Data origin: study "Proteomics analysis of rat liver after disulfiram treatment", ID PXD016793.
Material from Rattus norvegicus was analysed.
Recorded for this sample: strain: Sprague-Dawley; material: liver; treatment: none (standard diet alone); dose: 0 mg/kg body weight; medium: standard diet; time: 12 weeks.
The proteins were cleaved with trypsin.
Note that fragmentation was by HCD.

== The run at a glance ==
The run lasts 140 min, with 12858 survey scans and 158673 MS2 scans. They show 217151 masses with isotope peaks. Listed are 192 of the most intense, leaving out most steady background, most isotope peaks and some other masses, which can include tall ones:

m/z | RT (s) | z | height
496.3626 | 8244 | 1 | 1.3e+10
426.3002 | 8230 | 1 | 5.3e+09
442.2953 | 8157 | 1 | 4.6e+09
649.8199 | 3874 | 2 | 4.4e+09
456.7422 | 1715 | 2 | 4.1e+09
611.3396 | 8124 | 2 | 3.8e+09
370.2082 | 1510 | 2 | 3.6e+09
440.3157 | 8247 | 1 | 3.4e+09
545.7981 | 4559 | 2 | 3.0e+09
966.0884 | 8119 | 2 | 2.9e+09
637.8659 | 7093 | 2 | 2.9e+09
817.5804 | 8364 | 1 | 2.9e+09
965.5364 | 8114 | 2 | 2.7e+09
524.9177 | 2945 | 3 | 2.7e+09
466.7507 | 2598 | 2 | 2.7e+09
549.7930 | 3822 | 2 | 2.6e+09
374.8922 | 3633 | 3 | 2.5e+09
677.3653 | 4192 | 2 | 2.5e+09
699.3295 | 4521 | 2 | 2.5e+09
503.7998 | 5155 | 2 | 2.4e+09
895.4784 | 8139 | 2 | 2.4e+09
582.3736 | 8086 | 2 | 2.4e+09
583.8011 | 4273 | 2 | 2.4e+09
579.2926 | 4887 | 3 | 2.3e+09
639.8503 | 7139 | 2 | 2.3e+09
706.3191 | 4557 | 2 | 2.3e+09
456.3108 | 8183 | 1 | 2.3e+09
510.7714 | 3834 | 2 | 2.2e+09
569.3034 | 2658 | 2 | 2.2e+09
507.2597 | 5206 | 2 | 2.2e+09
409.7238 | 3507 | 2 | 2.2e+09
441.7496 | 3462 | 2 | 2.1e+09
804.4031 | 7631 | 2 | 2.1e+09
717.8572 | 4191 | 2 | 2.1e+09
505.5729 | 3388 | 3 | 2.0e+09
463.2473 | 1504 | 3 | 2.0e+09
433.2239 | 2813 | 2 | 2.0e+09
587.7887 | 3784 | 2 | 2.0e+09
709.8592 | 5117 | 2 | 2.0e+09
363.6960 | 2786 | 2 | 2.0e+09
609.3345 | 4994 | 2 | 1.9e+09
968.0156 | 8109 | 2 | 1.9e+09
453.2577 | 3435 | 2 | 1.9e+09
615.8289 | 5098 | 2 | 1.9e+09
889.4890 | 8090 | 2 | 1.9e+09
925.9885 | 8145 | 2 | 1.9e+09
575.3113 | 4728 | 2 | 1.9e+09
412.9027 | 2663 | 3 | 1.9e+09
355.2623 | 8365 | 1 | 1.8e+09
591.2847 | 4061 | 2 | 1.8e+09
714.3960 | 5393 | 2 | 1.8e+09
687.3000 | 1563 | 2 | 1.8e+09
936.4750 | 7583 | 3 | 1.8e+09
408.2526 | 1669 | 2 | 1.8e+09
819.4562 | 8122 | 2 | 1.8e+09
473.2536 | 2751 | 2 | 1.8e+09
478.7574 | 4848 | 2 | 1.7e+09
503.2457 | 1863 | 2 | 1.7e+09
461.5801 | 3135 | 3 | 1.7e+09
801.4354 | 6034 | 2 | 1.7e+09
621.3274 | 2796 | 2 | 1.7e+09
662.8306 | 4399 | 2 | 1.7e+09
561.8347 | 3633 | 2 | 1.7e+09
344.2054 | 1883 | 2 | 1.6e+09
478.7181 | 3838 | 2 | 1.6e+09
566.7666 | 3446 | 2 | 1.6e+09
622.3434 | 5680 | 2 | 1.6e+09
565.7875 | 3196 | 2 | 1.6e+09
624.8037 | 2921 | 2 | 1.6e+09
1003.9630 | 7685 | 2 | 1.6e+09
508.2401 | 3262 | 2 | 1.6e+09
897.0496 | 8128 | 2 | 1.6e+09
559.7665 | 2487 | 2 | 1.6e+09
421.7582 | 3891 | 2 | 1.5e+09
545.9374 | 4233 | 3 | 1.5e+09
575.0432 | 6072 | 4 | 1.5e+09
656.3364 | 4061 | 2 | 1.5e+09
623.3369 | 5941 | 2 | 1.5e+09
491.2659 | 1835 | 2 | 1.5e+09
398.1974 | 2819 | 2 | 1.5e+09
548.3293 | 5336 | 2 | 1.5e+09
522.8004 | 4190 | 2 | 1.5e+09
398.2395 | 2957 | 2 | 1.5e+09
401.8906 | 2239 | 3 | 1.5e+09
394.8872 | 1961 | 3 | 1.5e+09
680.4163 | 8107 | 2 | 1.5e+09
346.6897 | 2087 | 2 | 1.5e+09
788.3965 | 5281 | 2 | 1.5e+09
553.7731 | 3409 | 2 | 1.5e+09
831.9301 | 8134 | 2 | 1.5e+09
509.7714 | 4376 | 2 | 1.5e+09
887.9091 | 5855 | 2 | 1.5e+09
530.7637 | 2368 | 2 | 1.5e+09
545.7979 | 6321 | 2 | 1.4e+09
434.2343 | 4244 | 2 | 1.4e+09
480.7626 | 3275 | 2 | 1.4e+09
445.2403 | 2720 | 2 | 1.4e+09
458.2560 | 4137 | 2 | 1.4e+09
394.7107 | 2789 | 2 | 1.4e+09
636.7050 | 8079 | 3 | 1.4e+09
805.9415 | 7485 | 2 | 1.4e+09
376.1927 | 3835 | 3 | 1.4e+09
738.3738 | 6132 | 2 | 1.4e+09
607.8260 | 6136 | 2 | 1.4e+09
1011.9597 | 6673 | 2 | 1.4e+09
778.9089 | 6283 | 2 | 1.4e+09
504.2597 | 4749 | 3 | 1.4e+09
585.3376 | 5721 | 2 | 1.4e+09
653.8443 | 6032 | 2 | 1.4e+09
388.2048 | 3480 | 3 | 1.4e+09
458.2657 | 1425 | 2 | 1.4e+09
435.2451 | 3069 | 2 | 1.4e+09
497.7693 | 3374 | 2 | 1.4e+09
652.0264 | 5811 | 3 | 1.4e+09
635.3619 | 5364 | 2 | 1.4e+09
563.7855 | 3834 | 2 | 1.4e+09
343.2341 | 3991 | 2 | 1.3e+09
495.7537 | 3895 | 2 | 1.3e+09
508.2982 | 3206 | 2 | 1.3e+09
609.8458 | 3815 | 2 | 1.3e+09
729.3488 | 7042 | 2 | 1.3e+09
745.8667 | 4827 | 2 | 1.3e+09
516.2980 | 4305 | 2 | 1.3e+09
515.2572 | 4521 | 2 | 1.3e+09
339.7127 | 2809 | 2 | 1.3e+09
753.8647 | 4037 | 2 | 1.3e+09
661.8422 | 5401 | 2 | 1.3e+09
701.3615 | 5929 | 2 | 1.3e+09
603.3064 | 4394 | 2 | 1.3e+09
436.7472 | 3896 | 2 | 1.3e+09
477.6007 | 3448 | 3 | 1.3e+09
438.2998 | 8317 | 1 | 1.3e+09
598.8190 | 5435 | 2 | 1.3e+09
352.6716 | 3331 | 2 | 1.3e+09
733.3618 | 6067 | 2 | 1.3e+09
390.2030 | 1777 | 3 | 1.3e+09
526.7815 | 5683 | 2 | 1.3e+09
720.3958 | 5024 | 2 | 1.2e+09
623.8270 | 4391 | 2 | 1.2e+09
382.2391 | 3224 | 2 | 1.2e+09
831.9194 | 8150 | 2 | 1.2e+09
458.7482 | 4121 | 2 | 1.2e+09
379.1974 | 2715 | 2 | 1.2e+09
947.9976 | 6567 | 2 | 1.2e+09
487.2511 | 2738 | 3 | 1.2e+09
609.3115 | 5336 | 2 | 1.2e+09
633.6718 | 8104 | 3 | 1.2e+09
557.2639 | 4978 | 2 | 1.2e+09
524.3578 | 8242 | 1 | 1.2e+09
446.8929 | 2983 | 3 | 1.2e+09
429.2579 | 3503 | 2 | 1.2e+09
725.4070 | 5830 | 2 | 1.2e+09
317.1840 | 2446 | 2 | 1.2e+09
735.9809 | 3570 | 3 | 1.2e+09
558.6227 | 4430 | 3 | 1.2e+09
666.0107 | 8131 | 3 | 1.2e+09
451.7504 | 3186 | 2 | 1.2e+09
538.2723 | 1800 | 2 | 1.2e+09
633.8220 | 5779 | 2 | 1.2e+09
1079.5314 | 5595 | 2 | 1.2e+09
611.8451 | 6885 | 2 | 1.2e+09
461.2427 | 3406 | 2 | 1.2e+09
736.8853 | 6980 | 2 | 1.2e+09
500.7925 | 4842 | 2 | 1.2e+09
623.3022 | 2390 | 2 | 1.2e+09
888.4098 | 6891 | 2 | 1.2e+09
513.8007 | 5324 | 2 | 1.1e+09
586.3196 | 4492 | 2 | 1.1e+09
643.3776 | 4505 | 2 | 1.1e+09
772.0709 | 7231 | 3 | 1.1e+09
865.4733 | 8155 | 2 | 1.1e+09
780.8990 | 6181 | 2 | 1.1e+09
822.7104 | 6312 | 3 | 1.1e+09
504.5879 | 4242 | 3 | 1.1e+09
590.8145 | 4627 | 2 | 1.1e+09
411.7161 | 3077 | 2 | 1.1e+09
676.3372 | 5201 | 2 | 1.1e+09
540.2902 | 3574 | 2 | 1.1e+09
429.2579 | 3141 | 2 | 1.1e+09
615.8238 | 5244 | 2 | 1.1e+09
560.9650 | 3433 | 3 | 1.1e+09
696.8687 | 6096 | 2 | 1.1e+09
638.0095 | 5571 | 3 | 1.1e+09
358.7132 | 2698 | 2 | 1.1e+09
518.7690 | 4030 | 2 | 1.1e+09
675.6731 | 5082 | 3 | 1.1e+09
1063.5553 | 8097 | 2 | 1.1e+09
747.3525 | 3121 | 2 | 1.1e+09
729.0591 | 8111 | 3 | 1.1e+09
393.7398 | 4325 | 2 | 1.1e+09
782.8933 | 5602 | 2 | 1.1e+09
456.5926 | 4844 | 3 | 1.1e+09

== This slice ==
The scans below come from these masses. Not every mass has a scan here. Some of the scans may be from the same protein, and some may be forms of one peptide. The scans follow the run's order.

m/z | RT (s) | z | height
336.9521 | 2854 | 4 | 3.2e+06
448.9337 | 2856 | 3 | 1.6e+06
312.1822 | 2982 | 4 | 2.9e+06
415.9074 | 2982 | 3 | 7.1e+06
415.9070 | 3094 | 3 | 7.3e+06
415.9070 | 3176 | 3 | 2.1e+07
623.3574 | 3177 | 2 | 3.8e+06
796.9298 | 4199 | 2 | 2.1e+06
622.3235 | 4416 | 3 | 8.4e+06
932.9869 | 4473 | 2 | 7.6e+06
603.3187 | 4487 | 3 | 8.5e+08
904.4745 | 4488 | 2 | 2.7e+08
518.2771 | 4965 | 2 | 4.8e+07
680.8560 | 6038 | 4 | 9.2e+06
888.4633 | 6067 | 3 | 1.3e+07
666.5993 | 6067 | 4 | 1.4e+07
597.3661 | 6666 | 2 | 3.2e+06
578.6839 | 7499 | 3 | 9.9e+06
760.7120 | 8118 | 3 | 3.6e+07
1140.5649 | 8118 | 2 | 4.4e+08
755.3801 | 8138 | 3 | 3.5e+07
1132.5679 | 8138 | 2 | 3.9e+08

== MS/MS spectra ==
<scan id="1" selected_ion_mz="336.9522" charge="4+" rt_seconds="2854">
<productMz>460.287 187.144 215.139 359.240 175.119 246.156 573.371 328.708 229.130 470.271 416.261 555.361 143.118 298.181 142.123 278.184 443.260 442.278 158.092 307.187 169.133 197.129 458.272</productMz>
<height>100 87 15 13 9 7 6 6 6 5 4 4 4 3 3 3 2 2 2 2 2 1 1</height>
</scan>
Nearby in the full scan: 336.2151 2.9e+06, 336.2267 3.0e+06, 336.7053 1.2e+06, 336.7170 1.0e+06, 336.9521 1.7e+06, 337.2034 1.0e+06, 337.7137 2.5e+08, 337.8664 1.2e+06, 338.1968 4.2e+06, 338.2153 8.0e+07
Call: unassigned

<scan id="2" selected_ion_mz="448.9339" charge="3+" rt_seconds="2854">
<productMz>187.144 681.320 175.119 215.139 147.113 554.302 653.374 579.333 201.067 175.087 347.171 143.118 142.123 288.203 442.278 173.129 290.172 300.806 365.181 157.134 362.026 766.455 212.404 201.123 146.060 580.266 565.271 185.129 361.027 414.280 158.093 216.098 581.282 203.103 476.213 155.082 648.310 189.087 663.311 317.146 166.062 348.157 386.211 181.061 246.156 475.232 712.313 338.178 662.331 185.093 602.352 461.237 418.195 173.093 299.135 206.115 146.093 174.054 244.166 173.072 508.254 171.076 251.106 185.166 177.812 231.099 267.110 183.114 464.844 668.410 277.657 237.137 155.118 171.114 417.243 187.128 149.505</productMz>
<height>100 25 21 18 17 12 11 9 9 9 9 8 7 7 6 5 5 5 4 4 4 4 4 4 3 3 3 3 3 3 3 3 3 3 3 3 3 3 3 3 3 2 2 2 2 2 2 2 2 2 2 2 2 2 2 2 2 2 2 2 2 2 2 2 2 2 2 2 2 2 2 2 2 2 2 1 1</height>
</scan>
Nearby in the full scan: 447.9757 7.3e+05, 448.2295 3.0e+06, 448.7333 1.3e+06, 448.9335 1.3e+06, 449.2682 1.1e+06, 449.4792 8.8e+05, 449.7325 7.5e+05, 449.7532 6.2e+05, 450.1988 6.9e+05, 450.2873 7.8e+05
Call: RITAHLVHELR
How sure: 99%
Source protein: 3-ketoacyl-CoA thiolase, mitochondrial (Acaa2, P13437)
Peak labels:
  158.093 y1-17
  175.119 y1
  277.657 y4(2+)
  288.203 y2
  290.172 b5(2+)
  414.280 a4
  417.243 y3
  442.278 b4
  554.302 y4
  579.333 b5
  653.374 y5
  766.455 y6

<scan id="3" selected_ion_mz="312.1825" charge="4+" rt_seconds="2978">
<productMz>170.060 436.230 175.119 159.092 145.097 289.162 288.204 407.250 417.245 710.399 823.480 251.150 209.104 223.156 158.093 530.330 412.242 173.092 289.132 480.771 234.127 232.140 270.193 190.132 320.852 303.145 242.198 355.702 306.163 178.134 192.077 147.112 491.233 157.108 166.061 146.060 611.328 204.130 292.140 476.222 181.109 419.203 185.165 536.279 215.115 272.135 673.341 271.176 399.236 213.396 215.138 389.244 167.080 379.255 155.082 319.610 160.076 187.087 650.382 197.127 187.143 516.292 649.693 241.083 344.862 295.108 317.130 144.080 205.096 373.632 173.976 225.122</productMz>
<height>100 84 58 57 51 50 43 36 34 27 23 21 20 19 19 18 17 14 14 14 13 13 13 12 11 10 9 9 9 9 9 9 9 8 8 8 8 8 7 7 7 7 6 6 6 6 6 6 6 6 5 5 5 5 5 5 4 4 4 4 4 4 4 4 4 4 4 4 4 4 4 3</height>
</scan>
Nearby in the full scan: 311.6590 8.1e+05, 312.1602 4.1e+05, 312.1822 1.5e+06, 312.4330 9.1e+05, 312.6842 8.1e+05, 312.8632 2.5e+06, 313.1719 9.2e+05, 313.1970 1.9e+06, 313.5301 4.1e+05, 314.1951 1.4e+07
Compared with scan 2, this peptide measures about 99.08 Da lighter. The peaks in common include scan 2's y1, y2 and y3.
Call: ITAHLVH[Carbamidomethyl]ELR
How sure: 90%
Source protein: 3-ketoacyl-CoA thiolase, mitochondrial (Acaa2, P13437)
Peak labels:
  157.108 y1-18
  158.093 y1-17
  175.119 y1
  187.143 a2
  197.127 b2-18
  215.138 b2
  270.193 y2-18
  271.176 y2-17
  288.204 y2
  306.163 y4(2+)
  320.852 y7(3+)
  355.702 y5(2+)
  399.236 y3-18
  412.242 y6(2+)
  417.245 y3
  480.771 y7(2+)
  516.292 y8(2+)
  611.328 y4
  710.399 y5
  823.480 y6

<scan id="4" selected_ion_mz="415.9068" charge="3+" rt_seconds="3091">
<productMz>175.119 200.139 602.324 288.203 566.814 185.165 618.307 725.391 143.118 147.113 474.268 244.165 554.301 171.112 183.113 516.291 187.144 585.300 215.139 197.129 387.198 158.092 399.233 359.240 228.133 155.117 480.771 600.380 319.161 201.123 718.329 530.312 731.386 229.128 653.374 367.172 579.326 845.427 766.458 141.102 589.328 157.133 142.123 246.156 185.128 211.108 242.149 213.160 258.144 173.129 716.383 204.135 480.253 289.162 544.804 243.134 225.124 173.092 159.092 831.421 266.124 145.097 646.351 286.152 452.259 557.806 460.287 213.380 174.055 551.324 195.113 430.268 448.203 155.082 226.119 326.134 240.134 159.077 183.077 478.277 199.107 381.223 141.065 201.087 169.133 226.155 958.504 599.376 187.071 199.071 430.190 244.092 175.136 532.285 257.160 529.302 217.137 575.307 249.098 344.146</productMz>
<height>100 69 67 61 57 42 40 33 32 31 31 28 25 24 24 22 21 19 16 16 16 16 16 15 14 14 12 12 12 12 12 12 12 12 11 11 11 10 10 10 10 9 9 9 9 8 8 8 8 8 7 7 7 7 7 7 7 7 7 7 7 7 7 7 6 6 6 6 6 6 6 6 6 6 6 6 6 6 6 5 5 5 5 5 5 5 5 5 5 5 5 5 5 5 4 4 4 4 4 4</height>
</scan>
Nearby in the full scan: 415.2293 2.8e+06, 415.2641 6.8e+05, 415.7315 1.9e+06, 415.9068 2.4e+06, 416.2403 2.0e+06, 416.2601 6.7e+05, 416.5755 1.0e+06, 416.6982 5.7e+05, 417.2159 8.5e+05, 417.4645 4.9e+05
Same neutral mass as scan 3, in a different charge state, but 2 min later. A modification may sit on another residue here, which would move the fragments between the two sites. Shared peaks include that scan's b2, y1, y2, y7(2+) and y8(2+).
Call: ITAH[Carbamidomethyl]LVHELR
How sure: 75%
Source protein: 3-ketoacyl-CoA thiolase, mitochondrial (Acaa2, P13437), if the peptide is right
Peak labels:
  158.092 y1-17
  175.119 y1
  187.144 a2
  197.129 b2-18
  215.139 b2
  288.203 y2
  367.172 int TAH[Carbamidomethyl]
  399.233 y3-18
  452.259 a4
  478.277 int AH[Carbamidomethyl]LV
  480.253 b4
  480.771 y7(2+)
  516.291 y8(2+)
  554.301 y4
  557.806 y9-18(2+)
  566.814 y9(2+)
  653.374 y5
  766.458 y6
  958.504 b8

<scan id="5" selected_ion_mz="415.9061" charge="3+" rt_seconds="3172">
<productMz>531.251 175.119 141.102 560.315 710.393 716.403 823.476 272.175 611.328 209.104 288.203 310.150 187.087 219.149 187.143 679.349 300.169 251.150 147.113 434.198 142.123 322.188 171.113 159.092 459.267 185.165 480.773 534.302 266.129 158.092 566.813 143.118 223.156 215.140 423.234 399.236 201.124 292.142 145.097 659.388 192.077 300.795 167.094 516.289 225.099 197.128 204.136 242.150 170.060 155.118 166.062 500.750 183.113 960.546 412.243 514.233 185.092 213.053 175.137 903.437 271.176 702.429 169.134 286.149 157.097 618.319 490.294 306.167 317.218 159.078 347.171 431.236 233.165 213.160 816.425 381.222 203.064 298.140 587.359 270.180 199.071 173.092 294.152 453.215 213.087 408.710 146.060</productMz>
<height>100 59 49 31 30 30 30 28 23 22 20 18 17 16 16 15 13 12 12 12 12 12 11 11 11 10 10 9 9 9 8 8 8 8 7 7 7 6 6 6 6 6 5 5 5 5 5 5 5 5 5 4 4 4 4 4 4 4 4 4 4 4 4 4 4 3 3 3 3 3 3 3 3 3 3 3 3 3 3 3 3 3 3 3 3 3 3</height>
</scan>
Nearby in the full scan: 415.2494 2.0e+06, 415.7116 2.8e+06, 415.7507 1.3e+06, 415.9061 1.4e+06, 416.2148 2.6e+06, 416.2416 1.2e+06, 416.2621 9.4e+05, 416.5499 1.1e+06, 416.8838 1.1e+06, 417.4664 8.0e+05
Same neutral mass as scan 3, in a different charge state, but 3 min later. The peaks in common include scan 3's y2, y4, y4(2+), y5, y6, y6(2+), y7(2+) and y8(2+).
Call: ITAHLVH[Carbamidomethyl]ELR
How sure: 75%
Source protein: 3-ketoacyl-CoA thiolase, mitochondrial (Acaa2, P13437), if the peptide is right
Peak labels:
  158.092 y1-17
  175.119 y1
  187.143 a2
  197.128 b2-18
  215.140 b2
  271.176 y2-17
  288.203 y2
  292.142 int TAH-18
  306.167 y4(2+)
  310.150 int TAH
  322.188 int AHL
  399.236 y3-18
  412.243 y6(2+)
  423.234 b4
  480.773 y7(2+)
  516.289 y8(2+)
  566.813 y9(2+)
  611.328 y4
  710.393 y5
  823.476 y6
  960.546 y7

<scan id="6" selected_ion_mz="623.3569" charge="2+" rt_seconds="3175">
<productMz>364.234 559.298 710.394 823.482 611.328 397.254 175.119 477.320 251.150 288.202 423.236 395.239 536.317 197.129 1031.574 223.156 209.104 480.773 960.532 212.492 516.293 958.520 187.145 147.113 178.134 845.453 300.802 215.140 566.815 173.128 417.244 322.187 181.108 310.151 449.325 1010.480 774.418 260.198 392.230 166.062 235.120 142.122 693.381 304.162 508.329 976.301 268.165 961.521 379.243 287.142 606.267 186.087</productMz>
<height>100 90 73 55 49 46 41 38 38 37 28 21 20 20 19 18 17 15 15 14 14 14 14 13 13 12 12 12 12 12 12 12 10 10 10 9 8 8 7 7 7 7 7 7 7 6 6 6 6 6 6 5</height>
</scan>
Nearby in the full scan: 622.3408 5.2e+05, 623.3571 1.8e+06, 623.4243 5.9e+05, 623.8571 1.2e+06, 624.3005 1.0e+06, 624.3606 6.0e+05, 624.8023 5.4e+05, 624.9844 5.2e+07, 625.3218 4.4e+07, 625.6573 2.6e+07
Same neutral mass as scan 3, at another charge, but 3 min later. Recurring here: that scan's y1, y2, y3, y4, y5, y6, y7(2+) and y8(2+).
Call: ITAHLVH[Carbamidomethyl]ELR
How sure: 75%
Source protein: 3-ketoacyl-CoA thiolase, mitochondrial (Acaa2, P13437), if the peptide is right
Peak labels:
  175.119 y1
  181.108 int AH-28
  187.145 a2
  197.129 b2-18
  209.104 int AH
  215.140 b2
  223.156 int HL-28
  251.150 int HL
  268.165 b3-18
  288.202 y2
  310.151 int TAH
  322.187 int AHL
  395.239 a4
  417.244 y3
  423.236 b4
  480.773 y7(2+)
  516.293 y8(2+)
  536.317 b5
  566.815 y9(2+)
  611.328 y4
  710.394 y5
  823.482 y6
  958.520 b8
  960.532 y7
  1031.574 y8

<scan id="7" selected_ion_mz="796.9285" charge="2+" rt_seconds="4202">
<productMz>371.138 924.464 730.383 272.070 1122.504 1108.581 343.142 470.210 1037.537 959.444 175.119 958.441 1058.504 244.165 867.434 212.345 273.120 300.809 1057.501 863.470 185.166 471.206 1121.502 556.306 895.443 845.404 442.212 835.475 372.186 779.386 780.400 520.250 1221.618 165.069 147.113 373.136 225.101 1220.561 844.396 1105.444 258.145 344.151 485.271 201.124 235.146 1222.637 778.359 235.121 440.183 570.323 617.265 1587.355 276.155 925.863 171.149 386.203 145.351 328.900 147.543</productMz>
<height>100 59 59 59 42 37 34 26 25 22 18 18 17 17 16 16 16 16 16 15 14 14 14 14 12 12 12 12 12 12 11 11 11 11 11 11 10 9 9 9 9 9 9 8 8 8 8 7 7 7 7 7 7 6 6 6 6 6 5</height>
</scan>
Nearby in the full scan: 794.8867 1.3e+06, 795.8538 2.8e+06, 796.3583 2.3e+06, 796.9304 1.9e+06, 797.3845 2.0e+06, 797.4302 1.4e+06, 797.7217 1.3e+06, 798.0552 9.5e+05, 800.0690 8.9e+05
Call: VSGGAIALGHPLGGSGSR
How sure: 90%
Source protein: 3-ketoacyl-CoA thiolase, mitochondrial (Acaa2, P13437)
Peak labels:
  175.119 y1
  273.120 int SGGA
  372.186 b5
  485.271 b6
  520.250 y6
  556.306 b7
  730.383 y8
  835.475 a10
  863.470 b10
  867.434 y9
  924.464 y10
  1037.537 y11
  1108.581 y12

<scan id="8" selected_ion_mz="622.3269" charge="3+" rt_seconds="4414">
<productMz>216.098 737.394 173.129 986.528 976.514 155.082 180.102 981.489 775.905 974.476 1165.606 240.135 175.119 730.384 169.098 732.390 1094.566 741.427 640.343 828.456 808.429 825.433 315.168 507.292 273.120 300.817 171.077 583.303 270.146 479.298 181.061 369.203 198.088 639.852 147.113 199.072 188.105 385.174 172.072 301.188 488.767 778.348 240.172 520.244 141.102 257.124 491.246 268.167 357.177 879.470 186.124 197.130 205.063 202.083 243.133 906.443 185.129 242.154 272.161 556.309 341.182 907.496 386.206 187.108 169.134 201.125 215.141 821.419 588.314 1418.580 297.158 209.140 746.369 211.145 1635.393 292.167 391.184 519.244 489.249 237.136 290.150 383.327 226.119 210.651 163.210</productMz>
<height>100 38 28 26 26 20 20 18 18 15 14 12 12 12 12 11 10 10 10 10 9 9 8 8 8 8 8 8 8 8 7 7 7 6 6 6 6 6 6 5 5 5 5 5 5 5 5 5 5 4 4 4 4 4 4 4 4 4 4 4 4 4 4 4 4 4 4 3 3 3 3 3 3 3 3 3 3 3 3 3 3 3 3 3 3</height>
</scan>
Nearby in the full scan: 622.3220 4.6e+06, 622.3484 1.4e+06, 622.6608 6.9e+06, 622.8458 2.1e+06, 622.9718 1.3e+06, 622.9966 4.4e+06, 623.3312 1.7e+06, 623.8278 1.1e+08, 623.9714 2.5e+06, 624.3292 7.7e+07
Against scan 7, the neutral mass is about 272.12 Da heavier. The peaks in common include that scan's y1, y6 and y8.
Call: TNVSGGAIALGH[Carbamidomethyl]PLGGSGSR
How sure: 75%
Source protein: 3-ketoacyl-CoA thiolase, mitochondrial (Acaa2, P13437), if the peptide is right
Peak labels:
  175.119 y1
  188.105 a2
  198.088 b2-18
  199.072 b2-17
  202.083 int SGG
  216.098 b2
  268.167 int PLG
  273.120 int SGGA
  297.158 b3-18
  315.168 b3
  357.177 y8-17(2+)
  385.174 b4-17
  491.246 y10(2+)
  520.244 y6
  583.303 y12(2+)
  639.852 y13(2+)
  730.384 y8
  732.390 y16(2+)
  775.905 y17(2+)
  825.433 y18(2+)
  906.443 y9-18
  981.489 y10
  1094.566 y11
  1165.606 y12

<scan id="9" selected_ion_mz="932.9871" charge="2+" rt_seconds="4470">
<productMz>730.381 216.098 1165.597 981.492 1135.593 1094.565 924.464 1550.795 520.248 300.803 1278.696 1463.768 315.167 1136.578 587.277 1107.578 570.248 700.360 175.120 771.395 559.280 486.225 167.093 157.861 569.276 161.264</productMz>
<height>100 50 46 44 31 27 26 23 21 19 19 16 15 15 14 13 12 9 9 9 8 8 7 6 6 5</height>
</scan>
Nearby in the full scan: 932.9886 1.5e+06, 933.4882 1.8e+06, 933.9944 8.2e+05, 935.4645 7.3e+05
Against scan 7, the neutral mass is about 272.12 Da heavier. Recurring here: scan 7's y1, y6 and y8. Shifted by that mass: scan 7's b10 to 1135.593 (b12 here).
Call: TNVSGGAIALGH[Carbamidomethyl]PLGGSGSR
How sure: 75%
Source protein: 3-ketoacyl-CoA thiolase, mitochondrial (Acaa2, P13437), if the peptide is right
Peak labels:
  175.120 y1
  216.098 b2
  315.167 b3
  520.248 y6
  559.280 b12-18(2+)
  569.276 b7-18
  570.248 b7-17
  587.277 b7
  700.360 b8
  730.381 y8
  771.395 b9
  924.464 y9
  981.492 y10
  1094.565 y11
  1135.593 b12
  1165.597 y12
  1278.696 y13
  1463.768 y16
  1550.795 y17

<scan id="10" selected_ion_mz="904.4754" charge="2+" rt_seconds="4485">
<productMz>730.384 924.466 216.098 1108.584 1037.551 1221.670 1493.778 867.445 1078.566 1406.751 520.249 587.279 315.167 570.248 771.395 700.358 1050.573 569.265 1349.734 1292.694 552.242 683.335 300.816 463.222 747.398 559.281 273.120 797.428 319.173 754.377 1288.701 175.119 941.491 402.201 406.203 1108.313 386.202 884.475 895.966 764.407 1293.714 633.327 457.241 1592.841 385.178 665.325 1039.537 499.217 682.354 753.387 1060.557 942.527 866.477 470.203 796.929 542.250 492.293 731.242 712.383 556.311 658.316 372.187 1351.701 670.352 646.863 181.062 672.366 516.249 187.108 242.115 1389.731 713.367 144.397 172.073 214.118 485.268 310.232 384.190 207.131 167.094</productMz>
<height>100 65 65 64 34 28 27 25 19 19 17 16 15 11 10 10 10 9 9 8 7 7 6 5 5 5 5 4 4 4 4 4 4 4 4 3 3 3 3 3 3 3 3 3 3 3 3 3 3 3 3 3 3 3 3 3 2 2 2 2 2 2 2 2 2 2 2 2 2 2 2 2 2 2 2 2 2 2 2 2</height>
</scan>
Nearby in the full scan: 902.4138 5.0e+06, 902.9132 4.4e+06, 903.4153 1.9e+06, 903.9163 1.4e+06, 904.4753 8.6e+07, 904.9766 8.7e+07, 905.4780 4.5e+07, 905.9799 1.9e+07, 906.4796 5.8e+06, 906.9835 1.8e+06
Relative to scan 7, this peptide measures about 215.09 Da heavier. Recurring here: that scan's y1, y6, y8, y9, y10, y11 and y12. Moved by the same mass: that scan's b5 to 587.279 (b7 here), b6 to 700.358 (b8 here), b7 to 771.395 (b9 here), b10 to 1078.566 (b12 here).
Call: TNVSGGAIALGHPLGGSGSR
How sure: 99%
Source protein: 3-ketoacyl-CoA thiolase, mitochondrial (Acaa2, P13437)
Peak labels:
  175.119 y1
  187.108 int VS
  214.118 int NV
  216.098 b2
  273.120 int SGGA
  315.167 b3
  319.173 y3
  384.190 b4-18
  385.178 b4-17
  402.201 b4
  406.203 y4
  463.222 y5
  499.217 b6-17
  516.249 b6
  520.249 y6
  559.281 a7
  569.265 b7-18
  570.248 b7-17
  587.279 b7
  633.327 y7
  646.863 y14(2+)
  672.366 a8
  682.354 b8-18
  683.335 b8-17
  700.358 b8
  712.383 y8-18
  713.367 y8-17
  730.384 y8
  747.398 y17(2+)
  753.387 b9-18
  754.377 b9-17
  771.395 b9
  796.929 y18(2+)
  797.428 y18(2+)+i
  866.477 b10-18
  867.445 y9
  884.475 b10
  895.966 precursor-17(2+)
  924.466 y10
  941.491 b11
  1037.551 y11
  1050.573 a12
  1060.557 b12-18
  1078.566 b12
  1108.584 y12
  1221.670 y13
  1288.701 b14
  1292.694 y14
  1349.734 y15
  1389.731 y16-17
  1406.751 y16
  1493.778 y17
  1592.841 y18

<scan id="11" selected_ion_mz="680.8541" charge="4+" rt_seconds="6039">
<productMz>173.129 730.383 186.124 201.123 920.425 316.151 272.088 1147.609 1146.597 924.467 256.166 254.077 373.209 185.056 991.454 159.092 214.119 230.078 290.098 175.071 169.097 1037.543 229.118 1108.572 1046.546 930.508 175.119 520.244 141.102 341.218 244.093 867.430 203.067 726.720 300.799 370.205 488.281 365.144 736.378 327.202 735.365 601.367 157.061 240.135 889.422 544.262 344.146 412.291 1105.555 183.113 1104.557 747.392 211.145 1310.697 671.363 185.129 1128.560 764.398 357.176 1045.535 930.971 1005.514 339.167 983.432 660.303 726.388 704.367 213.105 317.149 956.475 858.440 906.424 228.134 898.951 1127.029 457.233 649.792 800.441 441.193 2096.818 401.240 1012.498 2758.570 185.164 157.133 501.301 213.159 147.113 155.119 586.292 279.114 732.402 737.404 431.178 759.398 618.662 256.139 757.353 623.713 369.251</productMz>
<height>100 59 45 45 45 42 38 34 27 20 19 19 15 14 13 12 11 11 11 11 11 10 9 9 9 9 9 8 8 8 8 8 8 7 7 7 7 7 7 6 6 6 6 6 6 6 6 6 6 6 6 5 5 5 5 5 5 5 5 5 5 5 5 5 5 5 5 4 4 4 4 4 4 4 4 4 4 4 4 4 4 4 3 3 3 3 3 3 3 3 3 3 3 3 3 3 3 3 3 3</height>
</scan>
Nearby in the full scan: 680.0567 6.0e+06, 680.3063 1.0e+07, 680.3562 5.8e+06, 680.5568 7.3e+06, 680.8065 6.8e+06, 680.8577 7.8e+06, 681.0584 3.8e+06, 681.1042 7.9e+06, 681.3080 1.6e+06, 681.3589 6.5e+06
Relative to scan 10, the neutral mass is about 912.45 Da heavier. The peaks in common include scan 10's y1, y6, y8, y9, y10, y11, y12 and y17(2+). Moved by the same mass: scan 10's b2 to 1128.560 (b10 here).
Call: SLDLDPSK[Carbamidomethyl]TNVSGGAIALGHPLGGSGSR
How sure: 70%
Source protein: 3-ketoacyl-CoA thiolase, mitochondrial (Acaa2, P13437), if the peptide is right
Peak labels:
  173.129 a2
  175.119 y1
  183.113 b2-18
  201.123 b2
  228.134 int LGG
  256.166 int AIA
  316.151 b3
  344.146 int DLD
  357.176 y8-17(2+)
  369.251 int AIAL
  370.205 y12(3+)
  457.233 b8(2+)
  520.244 y6
  544.262 b5
  726.388 y23(3+)
  726.720 y23(3+)+i
  730.383 y8
  747.392 y17(2+)
  867.430 y9
  924.467 y10
  1037.543 y11
  1108.572 y12
  1128.560 b10
  1146.597 y24(2+)

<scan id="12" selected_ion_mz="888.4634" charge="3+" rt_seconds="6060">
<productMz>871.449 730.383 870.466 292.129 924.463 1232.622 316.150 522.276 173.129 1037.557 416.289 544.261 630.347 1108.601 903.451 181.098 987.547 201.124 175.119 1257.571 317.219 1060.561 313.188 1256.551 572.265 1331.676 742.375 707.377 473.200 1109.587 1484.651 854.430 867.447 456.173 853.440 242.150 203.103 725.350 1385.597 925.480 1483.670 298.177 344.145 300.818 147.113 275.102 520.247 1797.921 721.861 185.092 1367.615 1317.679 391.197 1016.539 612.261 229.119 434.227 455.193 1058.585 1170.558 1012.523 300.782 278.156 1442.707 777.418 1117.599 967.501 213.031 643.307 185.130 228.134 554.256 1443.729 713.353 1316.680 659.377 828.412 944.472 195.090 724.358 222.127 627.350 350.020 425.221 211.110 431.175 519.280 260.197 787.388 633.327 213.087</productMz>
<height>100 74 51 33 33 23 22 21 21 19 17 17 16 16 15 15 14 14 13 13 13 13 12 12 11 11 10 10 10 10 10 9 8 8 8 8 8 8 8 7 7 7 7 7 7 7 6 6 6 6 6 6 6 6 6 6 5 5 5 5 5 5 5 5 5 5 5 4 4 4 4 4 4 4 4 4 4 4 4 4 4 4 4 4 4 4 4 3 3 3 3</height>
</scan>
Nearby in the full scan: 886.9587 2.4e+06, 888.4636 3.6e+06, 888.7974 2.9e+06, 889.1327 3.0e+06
Compared with scan 10, the neutral mass is about 855.43 Da heavier. Recurring here: scan 10's y1, y6, y7, y8, y9, y10, y11 and y12. Shifted by that mass: that scan's b7 to 1442.707 (b15 here).
Call: SLDLDPSKTNVSGGAIALGHPLGGSGSR
How sure: 90%
Source protein: 3-ketoacyl-CoA thiolase, mitochondrial (Acaa2, P13437)
Peak labels:
  173.129 a2
  175.119 y1
  195.090 y4-17(2+)
  201.124 b2
  228.134 int LGG
  242.150 int GAI
  313.188 int PSK
  316.150 b3
  344.145 int DLD
  425.221 y9-18(2+)
  434.227 y9(2+)
  519.280 y11(2+)
  520.247 y6
  544.261 b5
  627.350 int PSKTNV
  633.327 y7
  713.353 y8-17
  721.861 b15(2+)
  730.383 y8
  867.447 y9
  870.466 b18(2+)
  924.463 y10
  967.501 b20(2+)
  1037.557 y11
  1060.561 y23(2+)
  1108.601 y12
  1442.707 b15

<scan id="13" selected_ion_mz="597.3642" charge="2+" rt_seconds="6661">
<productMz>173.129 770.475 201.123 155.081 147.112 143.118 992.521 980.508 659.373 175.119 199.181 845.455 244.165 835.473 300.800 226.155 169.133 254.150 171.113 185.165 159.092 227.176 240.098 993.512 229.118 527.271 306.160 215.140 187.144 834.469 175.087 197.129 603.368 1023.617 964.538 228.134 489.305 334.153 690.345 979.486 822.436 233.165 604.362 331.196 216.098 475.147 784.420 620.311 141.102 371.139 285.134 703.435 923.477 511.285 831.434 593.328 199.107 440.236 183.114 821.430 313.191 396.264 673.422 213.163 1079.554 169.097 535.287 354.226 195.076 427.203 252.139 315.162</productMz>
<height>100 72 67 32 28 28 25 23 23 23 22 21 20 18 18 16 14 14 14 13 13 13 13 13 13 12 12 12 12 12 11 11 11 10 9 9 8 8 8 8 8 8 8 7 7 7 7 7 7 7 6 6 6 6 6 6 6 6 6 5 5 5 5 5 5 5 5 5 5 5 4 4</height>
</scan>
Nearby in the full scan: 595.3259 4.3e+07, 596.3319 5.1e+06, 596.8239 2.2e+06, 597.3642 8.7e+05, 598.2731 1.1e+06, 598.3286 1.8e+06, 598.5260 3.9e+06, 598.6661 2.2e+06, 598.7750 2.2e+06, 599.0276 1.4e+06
Call: GIGPVPAITGALK
How sure: 98%
Source protein: 3-ketoacyl-CoA thiolase, mitochondrial (Acaa2, P13437)
Peak labels:
  143.118 a2
  147.112 y1
  171.113 b2
  228.134 b3
  489.305 y5
  673.422 y7
  770.475 y8
  1023.617 y11

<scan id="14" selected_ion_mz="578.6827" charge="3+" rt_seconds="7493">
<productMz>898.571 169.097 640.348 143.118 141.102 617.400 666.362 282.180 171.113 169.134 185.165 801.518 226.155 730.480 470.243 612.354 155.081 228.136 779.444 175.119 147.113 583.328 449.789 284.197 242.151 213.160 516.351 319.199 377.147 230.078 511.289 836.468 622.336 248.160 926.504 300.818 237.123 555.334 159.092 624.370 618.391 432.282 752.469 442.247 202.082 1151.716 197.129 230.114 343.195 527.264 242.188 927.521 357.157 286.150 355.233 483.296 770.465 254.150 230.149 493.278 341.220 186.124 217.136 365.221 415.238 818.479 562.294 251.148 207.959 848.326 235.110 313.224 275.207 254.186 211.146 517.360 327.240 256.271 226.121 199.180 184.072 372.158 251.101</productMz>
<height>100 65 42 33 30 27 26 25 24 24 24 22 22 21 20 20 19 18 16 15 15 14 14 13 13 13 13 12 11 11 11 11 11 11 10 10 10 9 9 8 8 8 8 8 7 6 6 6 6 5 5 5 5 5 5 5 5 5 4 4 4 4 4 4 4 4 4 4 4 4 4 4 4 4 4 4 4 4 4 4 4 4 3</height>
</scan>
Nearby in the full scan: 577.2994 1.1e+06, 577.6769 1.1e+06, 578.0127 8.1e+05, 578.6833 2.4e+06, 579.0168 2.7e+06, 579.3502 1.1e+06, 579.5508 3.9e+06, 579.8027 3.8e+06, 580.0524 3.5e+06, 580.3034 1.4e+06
Call: PAIMGIGPVPAITGALKK
How sure: 99%
Source protein: 3-ketoacyl-CoA thiolase, mitochondrial (Acaa2, P13437)
Peak labels:
  141.102 a2
  143.118 int GI-28
  147.113 y1
  155.081 int GP
  169.097 b2
  169.134 int PV-28
  171.113 int GI
  197.129 int PV
  228.136 int GIG
  230.114 int TGA
  242.151 int GAL
  242.188 int LK
  254.150 int GPV
  254.186 a3
  275.207 y2
  282.180 b3
  313.224 int ALK
  343.195 int AITG
  365.221 int PVPA
  415.238 int IMGI
  442.247 a5
  449.789 y9(2+)
  470.243 b5
  511.289 int PAITGA
  516.351 y5
  555.334 a6
  583.328 b6
  612.354 a7
  617.400 y6
  622.336 b7-18
  640.348 b7
  730.480 y7
  801.518 y8
  836.468 b9
  898.571 y9
  1151.716 y12

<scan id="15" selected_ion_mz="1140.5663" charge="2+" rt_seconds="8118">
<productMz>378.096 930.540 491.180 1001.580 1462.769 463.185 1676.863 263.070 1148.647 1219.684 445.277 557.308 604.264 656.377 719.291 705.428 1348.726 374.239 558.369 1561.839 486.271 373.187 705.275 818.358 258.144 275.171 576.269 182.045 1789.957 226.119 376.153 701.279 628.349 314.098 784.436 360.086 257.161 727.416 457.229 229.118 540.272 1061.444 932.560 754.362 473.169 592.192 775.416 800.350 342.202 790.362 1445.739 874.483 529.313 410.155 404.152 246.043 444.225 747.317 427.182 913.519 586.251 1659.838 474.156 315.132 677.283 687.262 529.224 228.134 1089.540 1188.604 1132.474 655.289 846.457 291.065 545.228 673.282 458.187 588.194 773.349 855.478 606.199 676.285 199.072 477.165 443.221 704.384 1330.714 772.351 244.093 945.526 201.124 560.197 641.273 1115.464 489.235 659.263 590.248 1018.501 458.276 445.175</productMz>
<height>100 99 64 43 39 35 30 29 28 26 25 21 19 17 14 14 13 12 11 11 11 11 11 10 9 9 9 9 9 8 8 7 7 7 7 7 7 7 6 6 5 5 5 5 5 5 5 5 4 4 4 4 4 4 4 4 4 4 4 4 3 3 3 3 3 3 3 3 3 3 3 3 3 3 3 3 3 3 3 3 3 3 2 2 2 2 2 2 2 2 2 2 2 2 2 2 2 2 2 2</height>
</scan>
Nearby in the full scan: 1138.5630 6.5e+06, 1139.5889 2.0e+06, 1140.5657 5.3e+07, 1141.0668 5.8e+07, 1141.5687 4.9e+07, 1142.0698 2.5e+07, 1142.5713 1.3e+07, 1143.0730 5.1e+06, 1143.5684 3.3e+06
Call: DM[Oxidation]DLIDVNEAFAPQFLAVQK
How sure: 99%
Source protein: 3-ketoacyl-CoA thiolase, mitochondrial (Acaa2, P13437)
Peak labels:
  199.072 b2-64
  201.124 int DL-28
  226.119 int PQ
  228.134 int VQ
  229.118 int DL
  244.093 int NE
  257.161 y2-18
  258.144 y2-17
  263.070 b2
  275.171 y2
  314.098 b3-64
  315.132 int NEA
  342.202 int DLI
  360.086 b3-18
  373.187 int PQF
  374.239 y3
  376.153 int M[Oxidation]DL
  378.096 b3
  427.182 b4-64
  444.225 int FAPQ
  445.277 y4
  457.229 int DLID
  458.187 int DVNE
  463.185 a4
  473.169 b4-18
  486.271 int PQFL
  489.235 int M[Oxidation]DLI
  491.180 b4
  557.308 int PQFLA
  576.269 a5
  586.251 b5-18
  604.264 b5
  655.289 b6-64
  656.377 int PQFLAV
  701.279 b6-18
  705.428 y6
  719.291 b6
  754.362 b7-64
  790.362 a7
  800.350 b7-18
  818.358 b7
  913.519 y8-17
  930.540 y8
  1001.580 y9
  1061.444 b9
  1115.464 b10-17
  1132.474 b10
  1148.647 y10
  1219.684 y11
  1330.714 y12-18
  1348.726 y12
  1445.739 y13-17
  1462.769 y13
  1561.839 y14
  1659.838 y15-17
  1676.863 y15
  1789.957 y16

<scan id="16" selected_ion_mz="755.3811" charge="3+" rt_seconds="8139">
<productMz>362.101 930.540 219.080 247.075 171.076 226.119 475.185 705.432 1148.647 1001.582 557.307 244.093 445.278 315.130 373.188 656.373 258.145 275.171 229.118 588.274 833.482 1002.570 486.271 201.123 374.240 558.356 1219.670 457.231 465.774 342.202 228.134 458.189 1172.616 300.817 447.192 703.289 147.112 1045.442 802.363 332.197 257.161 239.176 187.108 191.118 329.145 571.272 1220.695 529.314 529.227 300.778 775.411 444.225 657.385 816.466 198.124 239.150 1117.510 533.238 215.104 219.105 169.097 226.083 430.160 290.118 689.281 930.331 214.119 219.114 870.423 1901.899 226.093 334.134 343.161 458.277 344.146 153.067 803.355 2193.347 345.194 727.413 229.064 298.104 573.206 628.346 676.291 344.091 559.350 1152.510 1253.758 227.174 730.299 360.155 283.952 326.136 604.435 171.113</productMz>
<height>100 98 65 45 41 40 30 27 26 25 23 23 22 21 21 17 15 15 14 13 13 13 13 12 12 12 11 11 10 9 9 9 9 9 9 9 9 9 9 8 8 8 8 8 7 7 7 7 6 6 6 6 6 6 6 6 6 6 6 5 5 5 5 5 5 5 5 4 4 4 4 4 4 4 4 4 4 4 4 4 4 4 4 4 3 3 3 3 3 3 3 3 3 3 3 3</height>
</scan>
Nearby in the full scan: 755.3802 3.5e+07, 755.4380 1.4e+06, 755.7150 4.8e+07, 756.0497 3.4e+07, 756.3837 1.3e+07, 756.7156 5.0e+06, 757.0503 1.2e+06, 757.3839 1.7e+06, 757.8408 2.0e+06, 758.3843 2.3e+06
Relative to scan 15, this peptide measures about 16.00 Da lighter. Recurring here: that scan's y2, y3, y4, y6, y8, y9, y10 and y11. Moved by the same mass: that scan's b2 to 247.075, b3 to 362.101, b4 to 475.185, b5 to 588.274, b6 to 703.289.
Call: DMDLIDVNEAFAPQFLAVQK
How sure: 99%
Source protein: 3-ketoacyl-CoA thiolase, mitochondrial (Acaa2, P13437)
Peak labels:
  147.112 y1
  169.097 int AP
  171.113 int AV
  187.108 int DV-28
  191.118 int AF-28
  198.124 int PQ-28
  201.123 int DL-28
  214.119 int VN
  215.104 int DV
  219.080 a2
  219.114 int AF
  226.083 int NE-18
  226.119 int PQ
  227.174 int LI
  228.134 int VQ
  229.064 b2-18
  229.118 int DL
  244.093 int NE
  247.075 b2
  257.161 y2-18
  258.145 y2-17
  275.171 y2
  315.130 int NEA
  329.145 int DVN
  332.197 int FLA
  342.202 int DLI
  343.161 int VNE
  344.091 b3-18
  362.101 b3
  373.188 int PQF
  374.240 y3
  444.225 int FAPQ
  445.278 y4
  447.192 a4
  457.231 int DLID
  458.189 int DVNE
  465.774 y8(2+)
  475.185 b4
  486.271 int PQFL
  557.307 int PQFLA
  558.356 y5
  588.274 b5
  656.373 int PQFLAV
  703.289 b6
  705.432 y6
  802.363 b7
  816.466 y7-17
  833.482 y7
  930.540 y8
  1001.582 y9
  1045.442 b9
  1148.647 y10
  1219.670 y11

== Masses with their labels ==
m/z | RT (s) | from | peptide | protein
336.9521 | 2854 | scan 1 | unknown | -
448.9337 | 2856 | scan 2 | RITAHLVHELR | Acaa2
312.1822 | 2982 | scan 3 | ITAHLVH[Carbamidomethyl]ELR | Acaa2
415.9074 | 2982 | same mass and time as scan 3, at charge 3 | ITAHLVH[Carbamidomethyl]ELR | Acaa2
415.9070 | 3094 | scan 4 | ITAH[Carbamidomethyl]LVHELR (uncertain) | Acaa2, if the peptide is right
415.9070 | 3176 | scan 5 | ITAHLVH[Carbamidomethyl]ELR (uncertain) | Acaa2, if the peptide is right
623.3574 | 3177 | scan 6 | ITAHLVH[Carbamidomethyl]ELR (uncertain) | Acaa2, if the peptide is right
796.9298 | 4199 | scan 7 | VSGGAIALGHPLGGSGSR | Acaa2
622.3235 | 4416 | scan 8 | TNVSGGAIALGH[Carbamidomethyl]PLGGSGSR (uncertain) | Acaa2, if the peptide is right
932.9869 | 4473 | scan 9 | TNVSGGAIALGH[Carbamidomethyl]PLGGSGSR (uncertain) | Acaa2, if the peptide is right
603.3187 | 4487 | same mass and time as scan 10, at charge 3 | TNVSGGAIALGHPLGGSGSR | Acaa2
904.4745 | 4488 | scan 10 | TNVSGGAIALGHPLGGSGSR | Acaa2
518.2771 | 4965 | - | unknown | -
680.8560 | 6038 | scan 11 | SLDLDPSK[Carbamidomethyl]TNVSGGAIALGHPLGGSGSR (uncertain) | Acaa2, if the peptide is right
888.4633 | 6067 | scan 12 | SLDLDPSKTNVSGGAIALGHPLGGSGSR | Acaa2
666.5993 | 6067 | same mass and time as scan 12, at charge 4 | SLDLDPSKTNVSGGAIALGHPLGGSGSR | Acaa2
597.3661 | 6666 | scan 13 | GIGPVPAITGALK | Acaa2
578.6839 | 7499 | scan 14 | PAIMGIGPVPAITGALKK | Acaa2
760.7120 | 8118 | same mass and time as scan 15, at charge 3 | DM[Oxidation]DLIDVNEAFAPQFLAVQK | Acaa2
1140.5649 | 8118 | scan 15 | DM[Oxidation]DLIDVNEAFAPQFLAVQK | Acaa2
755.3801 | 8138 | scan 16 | DMDLIDVNEAFAPQFLAVQK | Acaa2
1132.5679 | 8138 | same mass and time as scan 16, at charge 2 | DMDLIDVNEAFAPQFLAVQK | Acaa2

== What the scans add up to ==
- Scans 2, 3, 7, 10, 12, 13, 14, 15 and 16: 8 peptides of 3-ketoacyl-CoA thiolase, mitochondrial (Acaa2, P13437). These scans cover residues 289-306 and 313-370 of its 397 residues. Scans 4, 5, 6, 8, 9 and 11 may belong here too.